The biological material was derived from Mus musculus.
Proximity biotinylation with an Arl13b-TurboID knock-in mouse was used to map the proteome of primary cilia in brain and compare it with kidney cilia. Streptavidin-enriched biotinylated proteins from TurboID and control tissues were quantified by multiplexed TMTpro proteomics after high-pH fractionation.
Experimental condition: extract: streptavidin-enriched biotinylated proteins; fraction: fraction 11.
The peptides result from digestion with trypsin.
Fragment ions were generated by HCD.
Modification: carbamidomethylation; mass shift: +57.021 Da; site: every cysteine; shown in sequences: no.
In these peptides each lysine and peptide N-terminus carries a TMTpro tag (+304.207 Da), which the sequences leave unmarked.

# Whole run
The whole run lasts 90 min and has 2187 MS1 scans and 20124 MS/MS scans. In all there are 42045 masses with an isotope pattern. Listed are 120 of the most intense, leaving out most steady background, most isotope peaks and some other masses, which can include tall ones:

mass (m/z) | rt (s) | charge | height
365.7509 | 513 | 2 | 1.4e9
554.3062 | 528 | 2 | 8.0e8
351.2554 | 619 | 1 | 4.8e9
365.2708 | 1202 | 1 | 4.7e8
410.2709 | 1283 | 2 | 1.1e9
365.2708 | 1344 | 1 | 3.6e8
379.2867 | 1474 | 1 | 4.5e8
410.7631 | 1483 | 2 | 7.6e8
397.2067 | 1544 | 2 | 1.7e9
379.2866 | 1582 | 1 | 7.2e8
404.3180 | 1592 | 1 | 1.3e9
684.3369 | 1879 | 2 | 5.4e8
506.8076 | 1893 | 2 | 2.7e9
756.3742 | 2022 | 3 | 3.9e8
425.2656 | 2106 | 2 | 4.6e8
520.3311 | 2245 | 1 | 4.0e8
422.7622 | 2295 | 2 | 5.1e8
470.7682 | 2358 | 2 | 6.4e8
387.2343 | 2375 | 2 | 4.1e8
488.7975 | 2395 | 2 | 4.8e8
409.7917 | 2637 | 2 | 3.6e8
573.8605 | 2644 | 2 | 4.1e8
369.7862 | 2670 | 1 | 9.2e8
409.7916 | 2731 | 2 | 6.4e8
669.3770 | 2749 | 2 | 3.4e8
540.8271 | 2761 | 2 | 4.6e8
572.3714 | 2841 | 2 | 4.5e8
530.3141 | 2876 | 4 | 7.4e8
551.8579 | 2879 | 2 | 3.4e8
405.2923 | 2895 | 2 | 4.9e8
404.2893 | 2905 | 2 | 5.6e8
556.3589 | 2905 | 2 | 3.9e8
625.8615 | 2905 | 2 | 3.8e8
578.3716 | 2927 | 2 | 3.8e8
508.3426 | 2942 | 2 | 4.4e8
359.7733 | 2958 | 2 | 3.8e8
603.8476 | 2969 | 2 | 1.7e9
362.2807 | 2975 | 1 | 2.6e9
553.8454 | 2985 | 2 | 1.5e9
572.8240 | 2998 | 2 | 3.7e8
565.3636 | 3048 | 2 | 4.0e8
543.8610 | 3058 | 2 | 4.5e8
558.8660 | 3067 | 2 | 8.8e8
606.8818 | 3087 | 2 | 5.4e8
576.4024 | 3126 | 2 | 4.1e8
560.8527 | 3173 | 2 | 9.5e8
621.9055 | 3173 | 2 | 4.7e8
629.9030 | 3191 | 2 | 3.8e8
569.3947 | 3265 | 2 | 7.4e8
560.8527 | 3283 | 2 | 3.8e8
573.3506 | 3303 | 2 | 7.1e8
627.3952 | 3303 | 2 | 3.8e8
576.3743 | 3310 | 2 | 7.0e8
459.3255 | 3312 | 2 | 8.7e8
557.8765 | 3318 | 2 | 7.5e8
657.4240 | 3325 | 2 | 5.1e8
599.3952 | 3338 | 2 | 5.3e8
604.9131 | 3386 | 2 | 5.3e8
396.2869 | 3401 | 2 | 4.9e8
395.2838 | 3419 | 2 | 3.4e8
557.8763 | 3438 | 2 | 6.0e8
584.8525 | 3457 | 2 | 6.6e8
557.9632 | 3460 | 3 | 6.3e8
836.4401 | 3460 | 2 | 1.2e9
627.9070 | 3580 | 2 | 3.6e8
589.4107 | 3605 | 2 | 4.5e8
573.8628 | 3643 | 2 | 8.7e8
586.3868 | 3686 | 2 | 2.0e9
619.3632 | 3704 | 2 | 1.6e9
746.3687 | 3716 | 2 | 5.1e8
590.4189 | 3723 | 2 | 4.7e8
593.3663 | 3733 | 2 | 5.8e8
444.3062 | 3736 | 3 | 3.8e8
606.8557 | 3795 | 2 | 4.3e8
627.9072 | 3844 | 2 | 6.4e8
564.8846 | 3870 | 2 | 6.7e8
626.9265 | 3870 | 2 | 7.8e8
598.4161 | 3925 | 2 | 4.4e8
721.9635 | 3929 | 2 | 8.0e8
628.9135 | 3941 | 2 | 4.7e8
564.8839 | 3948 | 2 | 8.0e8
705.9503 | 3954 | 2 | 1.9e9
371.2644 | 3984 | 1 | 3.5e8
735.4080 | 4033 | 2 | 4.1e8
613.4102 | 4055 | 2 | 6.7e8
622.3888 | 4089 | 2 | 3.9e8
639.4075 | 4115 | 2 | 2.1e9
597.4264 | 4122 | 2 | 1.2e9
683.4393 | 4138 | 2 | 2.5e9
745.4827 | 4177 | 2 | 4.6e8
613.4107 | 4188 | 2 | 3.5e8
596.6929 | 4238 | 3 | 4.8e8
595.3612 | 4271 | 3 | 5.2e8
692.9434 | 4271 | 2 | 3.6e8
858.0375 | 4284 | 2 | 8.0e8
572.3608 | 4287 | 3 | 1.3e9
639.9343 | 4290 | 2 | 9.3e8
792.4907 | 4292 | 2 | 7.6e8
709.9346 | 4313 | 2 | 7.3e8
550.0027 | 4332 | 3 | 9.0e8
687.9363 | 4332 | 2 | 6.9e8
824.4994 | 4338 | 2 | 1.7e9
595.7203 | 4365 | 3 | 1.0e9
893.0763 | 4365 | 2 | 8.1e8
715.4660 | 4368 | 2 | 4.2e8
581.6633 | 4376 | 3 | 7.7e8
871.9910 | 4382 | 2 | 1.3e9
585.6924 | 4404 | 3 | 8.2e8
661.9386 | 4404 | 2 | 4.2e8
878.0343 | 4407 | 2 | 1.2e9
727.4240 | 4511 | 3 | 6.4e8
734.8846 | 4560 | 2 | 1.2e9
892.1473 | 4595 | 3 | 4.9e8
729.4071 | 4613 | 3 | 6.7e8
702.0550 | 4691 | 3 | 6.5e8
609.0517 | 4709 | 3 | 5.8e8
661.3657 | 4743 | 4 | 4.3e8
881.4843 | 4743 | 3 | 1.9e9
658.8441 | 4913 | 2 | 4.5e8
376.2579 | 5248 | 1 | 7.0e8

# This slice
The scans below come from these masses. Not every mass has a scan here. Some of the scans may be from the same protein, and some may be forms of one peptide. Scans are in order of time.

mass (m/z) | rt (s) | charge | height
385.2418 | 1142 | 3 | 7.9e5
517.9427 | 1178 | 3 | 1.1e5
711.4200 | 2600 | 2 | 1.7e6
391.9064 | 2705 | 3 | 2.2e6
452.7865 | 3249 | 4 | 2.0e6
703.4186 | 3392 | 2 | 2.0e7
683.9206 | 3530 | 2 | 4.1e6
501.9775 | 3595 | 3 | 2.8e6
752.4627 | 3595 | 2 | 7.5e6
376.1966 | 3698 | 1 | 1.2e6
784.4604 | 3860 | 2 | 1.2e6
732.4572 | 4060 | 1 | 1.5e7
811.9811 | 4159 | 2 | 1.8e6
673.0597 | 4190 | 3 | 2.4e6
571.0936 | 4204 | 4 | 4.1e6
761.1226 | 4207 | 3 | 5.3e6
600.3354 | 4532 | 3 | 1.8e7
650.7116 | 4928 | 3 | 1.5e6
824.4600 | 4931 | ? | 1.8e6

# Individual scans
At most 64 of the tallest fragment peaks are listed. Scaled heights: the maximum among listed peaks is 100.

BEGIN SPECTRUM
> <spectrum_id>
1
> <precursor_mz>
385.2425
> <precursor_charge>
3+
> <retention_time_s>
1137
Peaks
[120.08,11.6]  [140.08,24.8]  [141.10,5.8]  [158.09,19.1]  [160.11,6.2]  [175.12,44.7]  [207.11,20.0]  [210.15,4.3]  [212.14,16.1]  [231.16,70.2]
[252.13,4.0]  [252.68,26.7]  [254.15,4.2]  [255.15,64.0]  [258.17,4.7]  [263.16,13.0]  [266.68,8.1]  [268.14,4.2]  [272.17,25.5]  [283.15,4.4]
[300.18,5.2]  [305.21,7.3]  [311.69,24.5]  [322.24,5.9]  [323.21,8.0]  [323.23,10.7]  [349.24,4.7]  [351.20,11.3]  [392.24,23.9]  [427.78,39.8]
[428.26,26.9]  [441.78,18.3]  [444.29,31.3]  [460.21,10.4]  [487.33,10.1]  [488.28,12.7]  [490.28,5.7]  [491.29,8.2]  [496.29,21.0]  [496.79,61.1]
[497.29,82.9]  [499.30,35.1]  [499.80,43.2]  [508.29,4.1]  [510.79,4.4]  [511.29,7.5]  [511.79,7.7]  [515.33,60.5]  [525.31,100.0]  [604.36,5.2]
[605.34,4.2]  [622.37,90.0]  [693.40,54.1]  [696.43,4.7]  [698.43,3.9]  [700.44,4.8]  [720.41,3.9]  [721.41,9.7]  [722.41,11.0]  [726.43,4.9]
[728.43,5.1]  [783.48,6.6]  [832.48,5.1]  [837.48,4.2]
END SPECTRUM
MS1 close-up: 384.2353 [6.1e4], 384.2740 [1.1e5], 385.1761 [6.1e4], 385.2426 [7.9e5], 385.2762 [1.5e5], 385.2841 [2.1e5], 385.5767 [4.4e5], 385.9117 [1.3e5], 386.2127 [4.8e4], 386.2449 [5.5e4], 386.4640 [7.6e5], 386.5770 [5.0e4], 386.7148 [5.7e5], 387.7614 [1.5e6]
Sequence: RAPVPGPR (65%); alternatively RAPPVGPR (30%)
These differ by one swap of neighbours.
From: Adenosine deaminase domain-containing protein 1 (Adad1, Q5SUE7), if the peptide is right
Assignments (best match):
y1-NH3 158.09
y1 175.12
b1++ 231.16
int PGP 252.13
int VPG 254.15
y2-NH3 255.15
b2-NH3++ 258.17
y5++ 263.16
b2++ 266.68
y2 272.17
tag ion 305.21
y6++ 311.69
int PVPG 351.20
b6++ 441.78
y5-NH3 508.29
b2-NH3 515.33
y5 525.31
y6-NH3 605.34
y6 622.37
y7 693.40

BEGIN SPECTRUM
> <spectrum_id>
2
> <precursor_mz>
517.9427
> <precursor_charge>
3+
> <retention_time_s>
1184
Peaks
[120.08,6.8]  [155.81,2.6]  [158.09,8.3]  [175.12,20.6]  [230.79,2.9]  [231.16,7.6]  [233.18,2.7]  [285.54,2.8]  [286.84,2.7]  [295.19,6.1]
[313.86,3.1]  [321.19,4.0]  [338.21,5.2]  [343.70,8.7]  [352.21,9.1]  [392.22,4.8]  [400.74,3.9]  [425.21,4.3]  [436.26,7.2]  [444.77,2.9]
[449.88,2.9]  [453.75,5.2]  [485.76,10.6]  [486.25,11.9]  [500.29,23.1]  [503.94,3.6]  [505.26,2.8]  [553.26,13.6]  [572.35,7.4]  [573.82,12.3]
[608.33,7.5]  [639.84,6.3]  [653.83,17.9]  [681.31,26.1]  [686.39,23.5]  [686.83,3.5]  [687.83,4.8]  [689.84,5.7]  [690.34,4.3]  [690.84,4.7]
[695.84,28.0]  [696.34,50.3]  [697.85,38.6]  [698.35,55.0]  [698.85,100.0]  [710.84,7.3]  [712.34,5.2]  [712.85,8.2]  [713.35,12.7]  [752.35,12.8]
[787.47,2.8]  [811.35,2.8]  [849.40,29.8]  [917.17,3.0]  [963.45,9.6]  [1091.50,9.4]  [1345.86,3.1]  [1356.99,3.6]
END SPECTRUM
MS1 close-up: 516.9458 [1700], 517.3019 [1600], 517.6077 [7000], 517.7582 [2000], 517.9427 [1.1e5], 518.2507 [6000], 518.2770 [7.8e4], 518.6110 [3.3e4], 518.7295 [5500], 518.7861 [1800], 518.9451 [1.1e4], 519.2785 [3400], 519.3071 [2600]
Sequence: RQNPAQFCAR (99%)
From: Reticulophagy regulator 2 (Retreg2, Q6NS82)
Assignments:
immonium F 120.08
y1-NH3 158.09
y1 175.12
b1++ 231.16
b2++ 295.19
b3-NH3++ 343.70
b3++ 352.21
b4-NH3++ 392.22
b4++ 400.74
y7++ 425.21
b5++ 436.26
b6++ 500.29
y4 553.26
b2-NH3 572.35
b7++ 573.82
b8++ 653.83
y5 681.31
b3-NH3 686.39
y6 752.35
y7 849.40
y8 963.45
y9 1091.50

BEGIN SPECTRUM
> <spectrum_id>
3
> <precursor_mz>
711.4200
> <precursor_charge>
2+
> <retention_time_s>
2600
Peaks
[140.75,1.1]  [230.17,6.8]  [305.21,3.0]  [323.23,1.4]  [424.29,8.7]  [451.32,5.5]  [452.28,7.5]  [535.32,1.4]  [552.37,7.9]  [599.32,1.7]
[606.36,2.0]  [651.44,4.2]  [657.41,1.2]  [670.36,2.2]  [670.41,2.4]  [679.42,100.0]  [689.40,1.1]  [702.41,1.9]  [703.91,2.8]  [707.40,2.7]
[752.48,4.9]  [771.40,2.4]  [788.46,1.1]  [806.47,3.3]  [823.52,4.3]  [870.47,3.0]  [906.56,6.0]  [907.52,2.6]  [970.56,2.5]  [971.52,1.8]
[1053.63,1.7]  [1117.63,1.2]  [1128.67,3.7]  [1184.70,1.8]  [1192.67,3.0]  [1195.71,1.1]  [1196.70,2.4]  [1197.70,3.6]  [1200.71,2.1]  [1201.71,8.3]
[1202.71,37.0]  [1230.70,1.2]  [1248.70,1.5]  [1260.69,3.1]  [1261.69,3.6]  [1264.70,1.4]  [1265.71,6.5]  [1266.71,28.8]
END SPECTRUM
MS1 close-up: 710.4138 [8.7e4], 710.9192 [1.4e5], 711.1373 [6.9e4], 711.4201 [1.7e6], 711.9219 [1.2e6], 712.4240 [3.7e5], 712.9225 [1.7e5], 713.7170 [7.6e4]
Sequence: FM[Oxidation]ATVTK (99%)
From: S-adenosylhomocysteine hydrolase-like protein 1 (Ahcyl1, Q80SW1)
Assignments:
tag ion 305.21
a1 424.29
y1 451.32
b1 452.28
b2-CH4SO 535.32
y2 552.37
b2 599.32
b3-CH4SO 606.36
y3 651.44
b3 670.36
precursor-CH4SO++ 679.42
precursor-H2O++ 702.41
b4-CH4SO 707.40
y4 752.48
b4 771.40
b5-CH4SO 806.47
y5 823.52
b5 870.47
y6-CH4SO 906.56
b6-CH4SO 907.52
y6 970.56
b6 971.52

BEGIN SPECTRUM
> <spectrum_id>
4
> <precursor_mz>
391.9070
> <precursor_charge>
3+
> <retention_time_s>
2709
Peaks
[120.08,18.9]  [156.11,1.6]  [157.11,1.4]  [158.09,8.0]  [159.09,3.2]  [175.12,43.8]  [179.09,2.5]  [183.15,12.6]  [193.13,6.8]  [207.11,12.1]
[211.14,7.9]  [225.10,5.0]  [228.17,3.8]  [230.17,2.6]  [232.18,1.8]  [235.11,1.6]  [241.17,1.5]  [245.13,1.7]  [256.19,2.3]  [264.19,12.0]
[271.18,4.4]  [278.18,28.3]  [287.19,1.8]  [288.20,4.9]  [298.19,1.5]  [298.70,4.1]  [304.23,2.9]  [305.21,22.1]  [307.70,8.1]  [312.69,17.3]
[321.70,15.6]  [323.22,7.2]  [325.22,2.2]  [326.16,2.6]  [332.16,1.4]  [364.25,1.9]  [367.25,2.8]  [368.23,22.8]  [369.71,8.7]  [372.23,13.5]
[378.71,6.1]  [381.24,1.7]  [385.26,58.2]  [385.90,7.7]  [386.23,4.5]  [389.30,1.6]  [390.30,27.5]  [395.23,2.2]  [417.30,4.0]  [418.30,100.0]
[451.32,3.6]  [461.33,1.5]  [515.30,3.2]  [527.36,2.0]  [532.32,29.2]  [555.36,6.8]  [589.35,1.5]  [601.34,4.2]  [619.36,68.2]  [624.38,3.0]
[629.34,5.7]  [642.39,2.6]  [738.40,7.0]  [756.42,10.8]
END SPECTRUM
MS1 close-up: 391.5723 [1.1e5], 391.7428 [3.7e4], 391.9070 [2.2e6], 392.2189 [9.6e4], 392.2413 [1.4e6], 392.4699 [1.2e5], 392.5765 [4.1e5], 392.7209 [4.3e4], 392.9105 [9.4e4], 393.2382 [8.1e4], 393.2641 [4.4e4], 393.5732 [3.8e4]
Sequence: LHSFPLR (99%)
From: Protein phosphatase 1 regulatory subunit 3G (Ppp1r3g, Q9CW07)
Assignments:
immonium F 120.08
y1-H2O 157.11
y1-NH3 158.09
y1 175.12
int PL-CO 183.15
y3++ 193.13
int SF-CO 207.11
int PL 211.14
int HS 225.10
int SF 235.11
int FP 245.13
y2-NH3 271.18
b2++ 278.18
y2 288.20
tag ion 305.21
b3-H2O++ 312.69
b3++ 321.70
int SFP 332.16
y3-H2O 367.25
y3-NH3 368.23
y6-H2O++ 369.71
y6++ 378.71
y3 385.26
precursor-H2O+++ 385.90
a1 390.30
b4++ 395.23
b1 418.30
y4-NH3 515.30
a2 527.36
y4 532.32
b2 555.36
y5-H2O 601.34
y5 619.36
b3-H2O 624.38
b3 642.39
y6-H2O 738.40
y6 756.42

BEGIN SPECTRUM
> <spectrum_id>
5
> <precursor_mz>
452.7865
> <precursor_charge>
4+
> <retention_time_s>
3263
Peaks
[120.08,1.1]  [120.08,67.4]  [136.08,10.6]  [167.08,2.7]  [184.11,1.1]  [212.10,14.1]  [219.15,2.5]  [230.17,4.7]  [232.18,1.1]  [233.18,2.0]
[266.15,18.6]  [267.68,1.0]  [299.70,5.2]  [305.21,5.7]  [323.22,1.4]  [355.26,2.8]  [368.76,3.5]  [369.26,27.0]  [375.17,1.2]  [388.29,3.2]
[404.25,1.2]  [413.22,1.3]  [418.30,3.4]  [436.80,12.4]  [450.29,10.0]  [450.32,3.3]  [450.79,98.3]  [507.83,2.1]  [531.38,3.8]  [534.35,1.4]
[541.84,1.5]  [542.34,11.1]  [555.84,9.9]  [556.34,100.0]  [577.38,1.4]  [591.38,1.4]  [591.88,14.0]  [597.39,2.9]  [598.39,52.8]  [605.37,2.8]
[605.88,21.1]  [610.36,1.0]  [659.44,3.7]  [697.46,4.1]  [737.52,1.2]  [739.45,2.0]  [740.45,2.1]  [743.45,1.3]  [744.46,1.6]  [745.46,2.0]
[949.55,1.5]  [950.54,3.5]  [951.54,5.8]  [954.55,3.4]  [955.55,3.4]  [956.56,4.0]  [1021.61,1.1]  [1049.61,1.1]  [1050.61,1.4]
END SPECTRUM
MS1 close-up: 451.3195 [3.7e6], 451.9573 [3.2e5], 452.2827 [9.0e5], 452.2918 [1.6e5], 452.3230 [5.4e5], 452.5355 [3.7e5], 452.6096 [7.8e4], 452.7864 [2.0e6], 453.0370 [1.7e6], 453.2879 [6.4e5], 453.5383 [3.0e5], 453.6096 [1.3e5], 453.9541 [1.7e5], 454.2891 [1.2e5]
Sequence: KYPNVFK (80%)
From: S-adenosylhomocysteine hydrolase-like protein 1 (Ahcyl1, Q80SW1), if the peptide is right
Assignments:
immonium F 120.08
immonium Y 136.08
int PN-CO 184.11
int PN 212.10
y2++ 299.70
tag ion 305.21
b1++ 369.26
int YPN 375.17
b2++ 450.79
b4++ 556.34
y2 598.39
b5++ 605.88
y3 697.46
b1 737.52

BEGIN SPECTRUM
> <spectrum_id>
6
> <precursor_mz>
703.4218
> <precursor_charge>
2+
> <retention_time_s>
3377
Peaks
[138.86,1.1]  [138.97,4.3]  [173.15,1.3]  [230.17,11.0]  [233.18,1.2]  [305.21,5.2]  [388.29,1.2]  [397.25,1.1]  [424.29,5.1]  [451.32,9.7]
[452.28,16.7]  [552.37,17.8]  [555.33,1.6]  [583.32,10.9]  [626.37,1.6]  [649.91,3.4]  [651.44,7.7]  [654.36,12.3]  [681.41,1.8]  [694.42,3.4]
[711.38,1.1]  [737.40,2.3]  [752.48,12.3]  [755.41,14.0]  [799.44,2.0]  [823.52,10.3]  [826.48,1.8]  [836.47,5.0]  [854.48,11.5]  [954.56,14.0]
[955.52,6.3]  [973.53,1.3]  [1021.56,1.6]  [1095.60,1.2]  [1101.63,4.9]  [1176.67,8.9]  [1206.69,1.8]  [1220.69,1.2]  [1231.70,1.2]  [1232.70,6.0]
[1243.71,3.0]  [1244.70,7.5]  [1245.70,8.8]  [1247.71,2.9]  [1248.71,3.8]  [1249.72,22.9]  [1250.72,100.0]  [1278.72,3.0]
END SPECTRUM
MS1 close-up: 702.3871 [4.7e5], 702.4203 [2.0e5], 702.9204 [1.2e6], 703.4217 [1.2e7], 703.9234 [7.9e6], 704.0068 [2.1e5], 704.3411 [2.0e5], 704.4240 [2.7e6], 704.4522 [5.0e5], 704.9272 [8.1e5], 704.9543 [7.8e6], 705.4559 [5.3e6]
Relative to scan 3, this peptide measures about 16.00 Da lighter. Shared peaks include that scan's b1, y1, y2, y3, y4 and y5. Moved by the same mass: that scan's b2 to 583.32, b3 to 654.36, b4 to 755.41, b5 to 854.48, b6 to 955.52.
Sequence: FMATVTK (99%)
From: S-adenosylhomocysteine hydrolase-like protein 1 (Ahcyl1, Q80SW1)
Assignments:
tag ion 305.21
a1 424.29
y1 451.32
b1 452.28
y2 552.37
a2 555.33
b2 583.32
a3 626.37
y3 651.44
b3 654.36
precursor-H2O++ 694.42
b4-H2O 737.40
y4 752.48
b4 755.41
y5 823.52
a5 826.48
b5-H2O 836.47
b5 854.48
y6 954.56
b6 955.52

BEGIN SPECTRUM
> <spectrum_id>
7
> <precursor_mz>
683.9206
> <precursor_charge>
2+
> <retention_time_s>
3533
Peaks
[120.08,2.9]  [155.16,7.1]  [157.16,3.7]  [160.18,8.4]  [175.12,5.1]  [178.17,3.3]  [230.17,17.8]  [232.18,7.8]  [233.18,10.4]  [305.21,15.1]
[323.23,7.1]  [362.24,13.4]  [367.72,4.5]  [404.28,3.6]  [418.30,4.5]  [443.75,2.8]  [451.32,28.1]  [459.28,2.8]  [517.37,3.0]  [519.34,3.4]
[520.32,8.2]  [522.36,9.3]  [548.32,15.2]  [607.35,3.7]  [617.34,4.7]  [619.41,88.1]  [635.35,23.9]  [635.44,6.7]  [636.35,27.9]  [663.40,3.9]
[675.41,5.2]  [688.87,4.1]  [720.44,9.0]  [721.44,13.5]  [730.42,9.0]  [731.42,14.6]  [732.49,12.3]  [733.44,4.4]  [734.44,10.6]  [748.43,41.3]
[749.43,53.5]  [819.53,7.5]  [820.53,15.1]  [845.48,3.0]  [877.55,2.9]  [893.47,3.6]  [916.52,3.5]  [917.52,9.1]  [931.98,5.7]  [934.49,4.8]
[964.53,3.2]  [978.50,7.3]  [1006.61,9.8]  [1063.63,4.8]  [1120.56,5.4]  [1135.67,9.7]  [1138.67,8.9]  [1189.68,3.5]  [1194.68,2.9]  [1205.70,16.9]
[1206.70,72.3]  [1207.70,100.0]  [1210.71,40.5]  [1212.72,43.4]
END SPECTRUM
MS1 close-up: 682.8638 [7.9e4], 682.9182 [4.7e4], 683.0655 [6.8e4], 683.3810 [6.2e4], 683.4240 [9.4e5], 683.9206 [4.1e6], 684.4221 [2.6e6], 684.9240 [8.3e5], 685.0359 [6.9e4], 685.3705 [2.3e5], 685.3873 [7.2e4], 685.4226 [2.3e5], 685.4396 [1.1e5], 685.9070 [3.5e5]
Sequence: GWSLPAK (99%)
From: C-Jun-amino-terminal kinase-interacting protein 3 (Mapk8ip3, Q9ESN9)
Assignments:
tag ion 305.21
b1 362.24
y1 451.32
a2 520.32
y2 522.36
b2 548.32
a3 607.35
b3-H2O 617.34
y3 619.41
b3 635.35
precursor-NH3++ 675.41
a4 720.44
b4-H2O 730.42
y4 732.49
b4 748.43
y5 819.53
b5 845.48
b6 916.52

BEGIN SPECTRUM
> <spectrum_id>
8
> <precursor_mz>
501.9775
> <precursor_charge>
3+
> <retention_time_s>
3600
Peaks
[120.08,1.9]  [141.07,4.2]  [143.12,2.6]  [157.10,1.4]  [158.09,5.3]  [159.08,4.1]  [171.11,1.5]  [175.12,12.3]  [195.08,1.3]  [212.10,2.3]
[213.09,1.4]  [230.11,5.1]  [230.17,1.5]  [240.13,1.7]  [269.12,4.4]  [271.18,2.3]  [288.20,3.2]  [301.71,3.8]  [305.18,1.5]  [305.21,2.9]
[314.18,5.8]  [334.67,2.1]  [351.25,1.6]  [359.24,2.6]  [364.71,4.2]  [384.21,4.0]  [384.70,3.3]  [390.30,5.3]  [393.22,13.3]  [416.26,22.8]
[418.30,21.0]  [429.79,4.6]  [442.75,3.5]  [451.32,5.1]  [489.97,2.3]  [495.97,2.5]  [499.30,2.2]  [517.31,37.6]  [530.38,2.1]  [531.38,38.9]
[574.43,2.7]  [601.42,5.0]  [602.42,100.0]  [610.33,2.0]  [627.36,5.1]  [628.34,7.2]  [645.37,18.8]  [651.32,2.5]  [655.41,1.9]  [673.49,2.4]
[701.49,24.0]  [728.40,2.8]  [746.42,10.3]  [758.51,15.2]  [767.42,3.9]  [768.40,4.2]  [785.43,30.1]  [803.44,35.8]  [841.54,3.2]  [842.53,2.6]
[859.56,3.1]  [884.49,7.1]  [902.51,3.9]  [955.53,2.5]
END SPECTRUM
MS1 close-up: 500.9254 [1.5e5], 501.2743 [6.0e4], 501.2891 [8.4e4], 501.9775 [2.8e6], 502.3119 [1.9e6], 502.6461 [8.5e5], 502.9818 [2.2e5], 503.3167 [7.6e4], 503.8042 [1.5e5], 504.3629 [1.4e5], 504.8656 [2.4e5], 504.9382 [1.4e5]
Sequence: ILAVGTQTGALR (99%)
From: Syntaxin-binding protein 5 (Stxbp5, Q8K400)
Assignments:
int GT-H2O 141.07
int AV-CO 143.12
int VG 157.10
y1-NH3 158.09
int GT 159.08
int AV 171.11
y1 175.12
int TQ-H2O 212.10
int TQ 230.11
y2-NH3 271.18
y2 288.20
tag ion 305.21
y6-H2O++ 314.18
y3 359.24
y7-H2O++ 364.71
a1 390.30
y8-H2O++ 393.22
y4 416.26
b1 418.30
y9-H2O++ 442.75
precursor-H2O+++ 495.97
y5-H2O 499.30
y5 517.31
b2 531.38
a3 574.43
b3 602.42
y6-H2O 627.36
y6-NH3 628.34
y6 645.37
a4 673.49
b4 701.49
y7-H2O 728.40
y7 746.42
b5 758.51
y8-H2O 785.43
y8 803.44
b6-H2O 841.54
b6 859.56
y9-H2O 884.49
y9 902.51
y10-H2O 955.53

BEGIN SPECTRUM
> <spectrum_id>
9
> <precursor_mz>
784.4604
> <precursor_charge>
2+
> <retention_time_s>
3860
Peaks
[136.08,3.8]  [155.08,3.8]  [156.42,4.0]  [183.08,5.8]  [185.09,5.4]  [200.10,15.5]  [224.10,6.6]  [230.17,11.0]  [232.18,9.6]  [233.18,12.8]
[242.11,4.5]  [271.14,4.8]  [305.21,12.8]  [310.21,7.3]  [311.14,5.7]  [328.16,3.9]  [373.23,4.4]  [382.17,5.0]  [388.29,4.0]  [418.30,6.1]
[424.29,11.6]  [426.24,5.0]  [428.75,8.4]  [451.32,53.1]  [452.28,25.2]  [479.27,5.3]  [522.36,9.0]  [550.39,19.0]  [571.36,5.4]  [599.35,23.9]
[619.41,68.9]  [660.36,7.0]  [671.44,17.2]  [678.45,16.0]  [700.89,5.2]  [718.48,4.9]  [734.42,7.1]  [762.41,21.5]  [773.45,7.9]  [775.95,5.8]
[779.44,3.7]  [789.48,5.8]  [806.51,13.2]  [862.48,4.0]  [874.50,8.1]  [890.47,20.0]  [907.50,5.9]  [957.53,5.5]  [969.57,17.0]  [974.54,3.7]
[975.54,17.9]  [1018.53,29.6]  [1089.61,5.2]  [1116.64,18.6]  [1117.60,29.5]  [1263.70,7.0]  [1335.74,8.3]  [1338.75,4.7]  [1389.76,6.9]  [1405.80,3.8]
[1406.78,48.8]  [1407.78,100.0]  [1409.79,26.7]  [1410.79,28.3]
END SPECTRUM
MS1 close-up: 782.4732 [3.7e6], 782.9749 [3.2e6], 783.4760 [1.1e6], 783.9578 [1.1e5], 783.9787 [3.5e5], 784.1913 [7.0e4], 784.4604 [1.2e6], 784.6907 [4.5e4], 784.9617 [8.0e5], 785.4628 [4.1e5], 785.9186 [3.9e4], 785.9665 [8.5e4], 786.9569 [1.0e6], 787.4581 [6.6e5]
Sequence: FFYQQVK (99%)
From: Focal adhesion kinase 1 (Ptk2, P34152)
Assignments:
immonium Y 136.08
tag ion 305.21
a1 424.29
y1 451.32
b1 452.28
y2 550.39
a2 571.36
b2 599.35
y3 678.45
a3 734.42
b3 762.41
precursor-NH3++ 775.95
y4-NH3 789.48
y4 806.51
a4 862.48
b4 890.47
y5 969.57
b5 1018.53
a6 1089.61
y6 1116.64
b6 1117.60

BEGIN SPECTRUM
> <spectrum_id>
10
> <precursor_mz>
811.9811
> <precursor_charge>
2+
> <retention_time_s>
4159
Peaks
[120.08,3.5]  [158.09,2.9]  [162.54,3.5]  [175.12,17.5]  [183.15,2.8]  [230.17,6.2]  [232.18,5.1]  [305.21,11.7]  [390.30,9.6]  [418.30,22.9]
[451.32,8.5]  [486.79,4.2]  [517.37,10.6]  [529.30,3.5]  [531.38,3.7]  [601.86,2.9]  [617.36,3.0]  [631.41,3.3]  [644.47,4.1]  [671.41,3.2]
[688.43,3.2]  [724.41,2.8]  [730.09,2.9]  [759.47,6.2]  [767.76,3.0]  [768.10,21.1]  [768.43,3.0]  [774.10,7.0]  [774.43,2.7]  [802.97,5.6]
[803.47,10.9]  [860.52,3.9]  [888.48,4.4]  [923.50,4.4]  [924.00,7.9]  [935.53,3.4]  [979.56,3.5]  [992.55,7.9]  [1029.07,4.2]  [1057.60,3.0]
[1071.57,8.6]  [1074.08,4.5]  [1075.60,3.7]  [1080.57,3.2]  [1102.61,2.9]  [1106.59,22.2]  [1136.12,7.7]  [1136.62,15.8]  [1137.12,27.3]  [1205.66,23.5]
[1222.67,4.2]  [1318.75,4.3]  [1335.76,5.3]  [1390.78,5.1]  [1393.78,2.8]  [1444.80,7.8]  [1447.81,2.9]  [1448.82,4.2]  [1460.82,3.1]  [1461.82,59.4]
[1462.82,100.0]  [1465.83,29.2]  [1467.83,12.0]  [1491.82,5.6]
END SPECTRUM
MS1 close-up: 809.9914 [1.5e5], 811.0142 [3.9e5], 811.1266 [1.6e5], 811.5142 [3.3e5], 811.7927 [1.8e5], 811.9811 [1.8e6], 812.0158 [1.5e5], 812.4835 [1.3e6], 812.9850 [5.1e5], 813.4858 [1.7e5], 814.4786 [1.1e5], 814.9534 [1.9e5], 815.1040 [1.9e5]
Sequence: LVNGATQSFIIR (99%)
From: Focal adhesion kinase 1 (Ptk2, P34152)
Assignments:
immonium F 120.08
y1-NH3 158.09
y1 175.12
tag ion 305.21
a1 390.30
b1 418.30
b2 517.37
b3 631.41
b4-NH3 671.41
b4 688.43
b5 759.47
precursor-H2O++ 802.97
precursor-NH3++ 803.47
b6 860.52
y8 935.53
y9 992.55
b8-H2O 1057.60
b8 1075.60
y10 1106.59
y11 1205.66
b9 1222.67
b10 1335.76

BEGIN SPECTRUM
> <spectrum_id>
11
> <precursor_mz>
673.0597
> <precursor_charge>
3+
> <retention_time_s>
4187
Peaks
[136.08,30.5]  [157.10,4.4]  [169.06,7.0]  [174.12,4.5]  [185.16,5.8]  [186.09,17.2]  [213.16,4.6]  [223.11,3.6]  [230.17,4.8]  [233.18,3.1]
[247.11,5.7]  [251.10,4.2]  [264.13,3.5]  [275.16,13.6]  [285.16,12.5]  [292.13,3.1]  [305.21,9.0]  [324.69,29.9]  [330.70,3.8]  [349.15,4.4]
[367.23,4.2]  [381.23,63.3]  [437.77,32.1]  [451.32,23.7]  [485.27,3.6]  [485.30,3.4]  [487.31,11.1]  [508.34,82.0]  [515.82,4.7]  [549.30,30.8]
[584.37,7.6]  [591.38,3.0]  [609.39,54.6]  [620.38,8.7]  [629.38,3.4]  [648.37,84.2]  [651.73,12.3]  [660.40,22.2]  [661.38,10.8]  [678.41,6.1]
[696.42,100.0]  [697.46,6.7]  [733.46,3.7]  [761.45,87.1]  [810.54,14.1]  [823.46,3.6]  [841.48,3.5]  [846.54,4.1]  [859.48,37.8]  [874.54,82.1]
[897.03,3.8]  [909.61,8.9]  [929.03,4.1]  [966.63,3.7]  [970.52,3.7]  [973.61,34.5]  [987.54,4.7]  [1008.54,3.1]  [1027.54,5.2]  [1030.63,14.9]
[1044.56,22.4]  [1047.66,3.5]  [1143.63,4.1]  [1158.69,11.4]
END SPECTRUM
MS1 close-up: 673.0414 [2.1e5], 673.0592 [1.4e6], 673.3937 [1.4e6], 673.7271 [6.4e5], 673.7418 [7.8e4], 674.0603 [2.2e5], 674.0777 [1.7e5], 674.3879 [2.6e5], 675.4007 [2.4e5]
Sequence: PM[Oxidation]VLLVGQYSTGK (80%); alternatively P[Oxidation]MVLLVGQYSTGK (20%)
Same sequence; the site is what is uncertain.
From: EH domain-containing protein 1 (Ehd1, Q9WVK4) (or a close relative)
Assignments (best match):
immonium Y 136.08
int VG 157.10
int VL-CO 185.16
int GQ 186.09
int VL 213.16
int YS-CO 223.11
int YS 251.10
int QY-CO 264.13
int VGQ 285.16
int QY 292.13
tag ion 305.21
int GQY 349.15
y1 451.32
y6-H2O++ 485.27
b2-CH4SO 485.30
y2 508.34
b2 549.30
b3-CH4SO 584.37
y3-H2O 591.38
y3 609.39
a3 620.38
b3 648.37
y4-H2O 678.41
y4 696.42
b4-CH4SO 697.46
a4 733.46
b4 761.45
b5-CH4SO 810.54
y5-H2O 841.48
a5 846.54
y5 859.48
b5 874.54
b6-CH4SO 909.61
b7-CH4SO 966.63
y6-NH3 970.52
b6 973.61
y6 987.54
y7-NH3 1027.54
b7 1030.63
y7 1044.56
y8 1143.63
b8 1158.69

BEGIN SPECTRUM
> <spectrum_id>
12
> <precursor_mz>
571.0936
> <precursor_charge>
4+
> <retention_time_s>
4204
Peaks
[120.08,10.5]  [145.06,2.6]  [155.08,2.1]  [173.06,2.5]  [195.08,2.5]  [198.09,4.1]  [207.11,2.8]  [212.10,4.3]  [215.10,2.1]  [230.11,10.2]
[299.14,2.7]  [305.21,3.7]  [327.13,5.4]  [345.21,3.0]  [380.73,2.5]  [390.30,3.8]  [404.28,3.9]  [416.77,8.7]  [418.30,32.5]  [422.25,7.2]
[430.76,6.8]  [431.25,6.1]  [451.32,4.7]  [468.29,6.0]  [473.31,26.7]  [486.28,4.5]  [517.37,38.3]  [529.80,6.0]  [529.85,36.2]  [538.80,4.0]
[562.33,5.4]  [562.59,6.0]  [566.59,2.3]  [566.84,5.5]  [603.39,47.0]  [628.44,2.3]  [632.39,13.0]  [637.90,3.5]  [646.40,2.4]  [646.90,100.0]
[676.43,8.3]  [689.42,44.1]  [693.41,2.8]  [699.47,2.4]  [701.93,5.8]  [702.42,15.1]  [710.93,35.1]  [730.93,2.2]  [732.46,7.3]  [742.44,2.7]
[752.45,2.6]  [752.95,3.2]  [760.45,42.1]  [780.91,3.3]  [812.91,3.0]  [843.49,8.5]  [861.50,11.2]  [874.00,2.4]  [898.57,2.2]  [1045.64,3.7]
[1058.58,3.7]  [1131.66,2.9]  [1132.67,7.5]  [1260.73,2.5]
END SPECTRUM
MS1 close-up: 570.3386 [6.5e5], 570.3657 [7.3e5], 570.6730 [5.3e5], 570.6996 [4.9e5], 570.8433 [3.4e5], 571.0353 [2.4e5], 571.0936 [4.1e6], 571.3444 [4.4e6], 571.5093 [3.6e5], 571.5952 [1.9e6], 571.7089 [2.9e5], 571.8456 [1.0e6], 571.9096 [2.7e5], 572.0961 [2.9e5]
Sequence: LVN[Deamidated]GATQSFIIRPQK (99%)
From: Focal adhesion kinase 1 (Ptk2, P34152)
Assignments:
immonium F 120.08
int N[Deamidated]G-CO 145.06
int N[Deamidated]G 173.06
int TQ-H2O 212.10
int VN[Deamidated] 215.10
int TQ 230.11
tag ion 305.21
a1 390.30
y4++ 416.77
b1 418.30
y1 451.32
y5++ 473.31
b2 517.37
y6++ 529.85
precursor-H2O++++ 566.59
precursor-NH3++++ 566.84
y7++ 603.39
b3 632.39
y8-H2O++ 637.90
y8++ 646.90
y3 676.43
b4 689.42
y9-H2O++ 701.93
y9-NH3++ 702.42
y9++ 710.93
a5 732.46
b5-H2O 742.44
y10-H2O++ 752.45
y10-NH3++ 752.95
b5 760.45
b6-H2O 843.49
b6 861.50
y13-H2O++ 874.00
b8-H2O 1058.58

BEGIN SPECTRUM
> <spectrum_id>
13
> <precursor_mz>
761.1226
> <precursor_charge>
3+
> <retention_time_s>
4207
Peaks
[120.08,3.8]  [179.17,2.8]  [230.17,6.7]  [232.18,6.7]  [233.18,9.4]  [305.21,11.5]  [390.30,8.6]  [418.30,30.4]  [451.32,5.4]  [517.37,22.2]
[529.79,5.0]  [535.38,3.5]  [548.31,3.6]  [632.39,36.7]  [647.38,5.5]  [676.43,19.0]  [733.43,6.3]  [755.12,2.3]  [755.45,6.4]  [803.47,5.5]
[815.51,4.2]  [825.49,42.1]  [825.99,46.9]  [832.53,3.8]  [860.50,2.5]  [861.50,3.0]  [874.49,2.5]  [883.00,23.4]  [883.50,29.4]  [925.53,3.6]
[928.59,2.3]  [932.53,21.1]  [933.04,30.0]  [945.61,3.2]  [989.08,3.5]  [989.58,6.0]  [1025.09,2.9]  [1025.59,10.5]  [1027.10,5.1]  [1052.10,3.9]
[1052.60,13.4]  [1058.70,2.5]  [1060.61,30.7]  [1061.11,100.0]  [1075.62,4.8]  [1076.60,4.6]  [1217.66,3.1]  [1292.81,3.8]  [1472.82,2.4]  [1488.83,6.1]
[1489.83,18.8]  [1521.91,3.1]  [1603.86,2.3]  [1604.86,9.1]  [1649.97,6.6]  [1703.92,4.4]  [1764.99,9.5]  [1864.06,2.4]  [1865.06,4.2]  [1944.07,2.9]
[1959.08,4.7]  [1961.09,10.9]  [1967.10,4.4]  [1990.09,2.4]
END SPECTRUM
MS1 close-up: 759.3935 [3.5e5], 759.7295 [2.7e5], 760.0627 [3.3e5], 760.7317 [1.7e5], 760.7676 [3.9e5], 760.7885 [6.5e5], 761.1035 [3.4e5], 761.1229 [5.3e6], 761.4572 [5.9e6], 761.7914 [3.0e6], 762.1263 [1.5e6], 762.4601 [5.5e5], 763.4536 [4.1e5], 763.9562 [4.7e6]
The same neutral mass as scan 12, at another charge and at about the same time. Recurring here: that scan's b1, b2, b3, b6, y1 and y3.
Sequence: LVN[Deamidated]GATQSFIIRPQK (99%)
From: Focal adhesion kinase 1 (Ptk2, P34152)
Assignments:
immonium F 120.08
tag ion 305.21
a1 390.30
b1 418.30
y1 451.32
b2 517.37
b3 632.39
y3 676.43
precursor-H2O+++ 755.12
precursor-NH3+++ 755.45
b12++ 803.47
y4-NH3 815.51
y12++ 825.49
y12++ iso1 825.99
y4 832.53
b6 861.50
y13-NH3++ 874.49
y13++ 883.00
y13++ iso1 883.50
y5-NH3 928.59
y14++ 932.53
y14++ iso1 933.04
y5 945.61
y6 1058.70
y8 1292.81
y10 1521.91
y12 1649.97
y13 1764.99
y14 1864.06
y14 iso1 1865.06

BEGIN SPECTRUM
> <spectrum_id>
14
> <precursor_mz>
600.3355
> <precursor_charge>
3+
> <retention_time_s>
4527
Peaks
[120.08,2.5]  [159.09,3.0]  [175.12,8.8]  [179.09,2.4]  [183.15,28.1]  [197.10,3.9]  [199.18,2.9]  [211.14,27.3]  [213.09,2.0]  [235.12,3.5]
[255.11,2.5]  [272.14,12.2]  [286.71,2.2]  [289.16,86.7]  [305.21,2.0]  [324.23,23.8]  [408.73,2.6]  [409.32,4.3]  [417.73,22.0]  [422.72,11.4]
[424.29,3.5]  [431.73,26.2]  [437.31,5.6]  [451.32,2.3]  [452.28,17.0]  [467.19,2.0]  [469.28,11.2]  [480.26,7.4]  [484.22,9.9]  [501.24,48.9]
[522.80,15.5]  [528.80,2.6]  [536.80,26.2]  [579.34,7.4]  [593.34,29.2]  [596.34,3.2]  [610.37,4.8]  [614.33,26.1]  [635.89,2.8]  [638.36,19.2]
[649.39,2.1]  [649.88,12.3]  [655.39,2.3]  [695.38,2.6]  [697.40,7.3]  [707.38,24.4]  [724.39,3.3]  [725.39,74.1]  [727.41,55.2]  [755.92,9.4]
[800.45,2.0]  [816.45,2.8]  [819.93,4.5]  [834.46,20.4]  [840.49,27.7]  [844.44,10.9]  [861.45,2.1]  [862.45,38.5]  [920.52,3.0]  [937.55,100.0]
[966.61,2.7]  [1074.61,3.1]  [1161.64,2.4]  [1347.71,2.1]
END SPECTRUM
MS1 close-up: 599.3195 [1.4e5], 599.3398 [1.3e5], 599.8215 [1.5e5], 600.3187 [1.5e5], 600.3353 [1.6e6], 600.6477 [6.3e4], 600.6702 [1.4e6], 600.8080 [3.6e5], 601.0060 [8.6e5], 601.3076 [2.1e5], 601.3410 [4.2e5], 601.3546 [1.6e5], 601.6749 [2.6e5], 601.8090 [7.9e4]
Sequence: FWSHPLLIPDNR (99%)
From: EH domain-containing protein 1 (Ehd1, Q9WVK4) (or a close relative)
Assignments:
immonium F 120.08
immonium W 159.09
y1 175.12
int PL-CO 183.15
int PL 211.14
int PD 213.09
int HP 235.12
y2-NH3 272.14
y2 289.16
tag ion 305.21
int PLL 324.23
b4-H2O++ 422.72
a1 424.29
b4++ 431.73
int PLLI 437.31
b1 452.28
y8++ 469.28
b5++ 480.26
y4-NH3 484.22
y4 501.24
y9-H2O++ 528.80
b6++ 536.80
b7++ 593.34
a2 610.37
y5 614.33
b2 638.36
int PLLIPD 649.39
b8++ 649.88
a3 697.40
b3-H2O 707.38
b3 725.39
y6 727.41
b10++ 755.92
a4 834.46
y7 840.49
b4-H2O 844.44
b4 862.45
y8-NH3 920.52
y8 937.55
y9 1074.61
y10 1161.64
y11 1347.71

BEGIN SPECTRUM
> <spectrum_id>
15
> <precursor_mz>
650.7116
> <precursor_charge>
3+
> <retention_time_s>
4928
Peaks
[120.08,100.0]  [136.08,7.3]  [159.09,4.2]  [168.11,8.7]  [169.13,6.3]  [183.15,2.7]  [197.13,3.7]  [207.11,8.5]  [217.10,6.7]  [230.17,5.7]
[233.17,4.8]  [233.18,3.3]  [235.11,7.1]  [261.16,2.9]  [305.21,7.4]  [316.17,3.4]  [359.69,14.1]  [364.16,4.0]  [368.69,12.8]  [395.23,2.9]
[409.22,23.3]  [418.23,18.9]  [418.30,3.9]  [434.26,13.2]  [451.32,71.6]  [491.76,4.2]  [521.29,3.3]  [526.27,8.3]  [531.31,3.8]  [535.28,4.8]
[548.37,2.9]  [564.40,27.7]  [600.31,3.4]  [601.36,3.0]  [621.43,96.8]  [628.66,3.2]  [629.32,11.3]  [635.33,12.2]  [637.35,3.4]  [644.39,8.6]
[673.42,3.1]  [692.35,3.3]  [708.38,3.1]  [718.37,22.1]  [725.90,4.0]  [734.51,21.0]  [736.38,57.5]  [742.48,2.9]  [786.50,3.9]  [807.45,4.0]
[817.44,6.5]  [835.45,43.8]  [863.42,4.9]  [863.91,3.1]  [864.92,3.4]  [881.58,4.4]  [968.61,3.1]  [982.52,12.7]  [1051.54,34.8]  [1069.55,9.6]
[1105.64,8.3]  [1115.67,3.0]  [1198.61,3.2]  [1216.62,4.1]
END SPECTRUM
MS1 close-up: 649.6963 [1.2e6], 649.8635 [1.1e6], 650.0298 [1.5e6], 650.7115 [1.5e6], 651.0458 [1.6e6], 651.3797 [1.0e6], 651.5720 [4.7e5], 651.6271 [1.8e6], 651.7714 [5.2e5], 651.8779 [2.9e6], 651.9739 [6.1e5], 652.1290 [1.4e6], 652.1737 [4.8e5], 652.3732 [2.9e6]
Sequence: ESNTVFSFLGLK (99%)
From: SH3 domain-binding glutamic acid-rich-like protein 2 (Sh3bgrl2, Q8BG73)
Assignments:
immonium F 120.08
int FS-CO 207.11
int FS-H2O 217.10
int FL-CO 233.17
int FS 235.11
int FL 261.16
tag ion 305.21
b1 434.26
y1 451.32
b2 521.29
y2 564.40
y3 621.43
b3 635.33
a4 708.38
b4-H2O 718.37
y4 734.51
b4 736.38
a5 807.45
b5-H2O 817.44
b5 835.45
y5 881.58
y6 968.61
b6 982.52
b7-H2O 1051.54
b7 1069.55
y7 1115.67
b8-H2O 1198.61
b8 1216.62

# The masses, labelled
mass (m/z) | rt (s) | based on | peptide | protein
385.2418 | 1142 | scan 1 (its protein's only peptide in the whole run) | RAPVPGPR (uncertain) | Adad1, if the peptide is right (rests on one peptide)
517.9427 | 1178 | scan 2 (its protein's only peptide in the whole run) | RQNPAQFCAR | Retreg2 (rests on one peptide)
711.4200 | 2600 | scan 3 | FM[Oxidation]ATVTK | Ahcyl1
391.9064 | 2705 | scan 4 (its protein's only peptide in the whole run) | LHSFPLR | Ppp1r3g (rests on one peptide)
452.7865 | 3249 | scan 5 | KYPNVFK (uncertain) | Ahcyl1, if the peptide is right
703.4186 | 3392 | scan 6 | FMATVTK | Ahcyl1
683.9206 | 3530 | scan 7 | GWSLPAK | Mapk8ip3
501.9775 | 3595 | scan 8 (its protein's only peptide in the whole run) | ILAVGTQTGALR | Stxbp5 (rests on one peptide)
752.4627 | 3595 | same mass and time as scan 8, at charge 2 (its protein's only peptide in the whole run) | ILAVGTQTGALR | Stxbp5 (rests on one peptide)
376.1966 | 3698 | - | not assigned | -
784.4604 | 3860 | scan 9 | FFYQQVK | Ptk2
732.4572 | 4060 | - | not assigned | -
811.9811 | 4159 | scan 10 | LVNGATQSFIIR | Ptk2
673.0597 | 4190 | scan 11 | PM[Oxidation]VLLVGQYSTGK (site uncertain) | Ehd1 (or a close relative)
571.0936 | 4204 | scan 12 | LVN[Deamidated]GATQSFIIRPQK | Ptk2
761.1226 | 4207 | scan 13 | LVN[Deamidated]GATQSFIIRPQK | Ptk2
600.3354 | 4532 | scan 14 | FWSHPLLIPDNR | Ehd1 (or a close relative)
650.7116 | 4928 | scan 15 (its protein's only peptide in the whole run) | ESNTVFSFLGLK | Sh3bgrl2 (rests on one peptide)
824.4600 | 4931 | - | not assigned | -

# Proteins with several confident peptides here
- Scans 9, 10, 12 and 13: 3 peptides of Focal adhesion kinase 1 (Ptk2, P34152). These scans cover residues 146-152 and 350-364 of its 1052 residues.
- Scans 11 and 14: 2 peptides of EH domain-containing protein 1 (Ehd1, Q9WVK4). These scans cover residues 59-71 and 257-268 of its 534 residues. Each could also come from a close relative.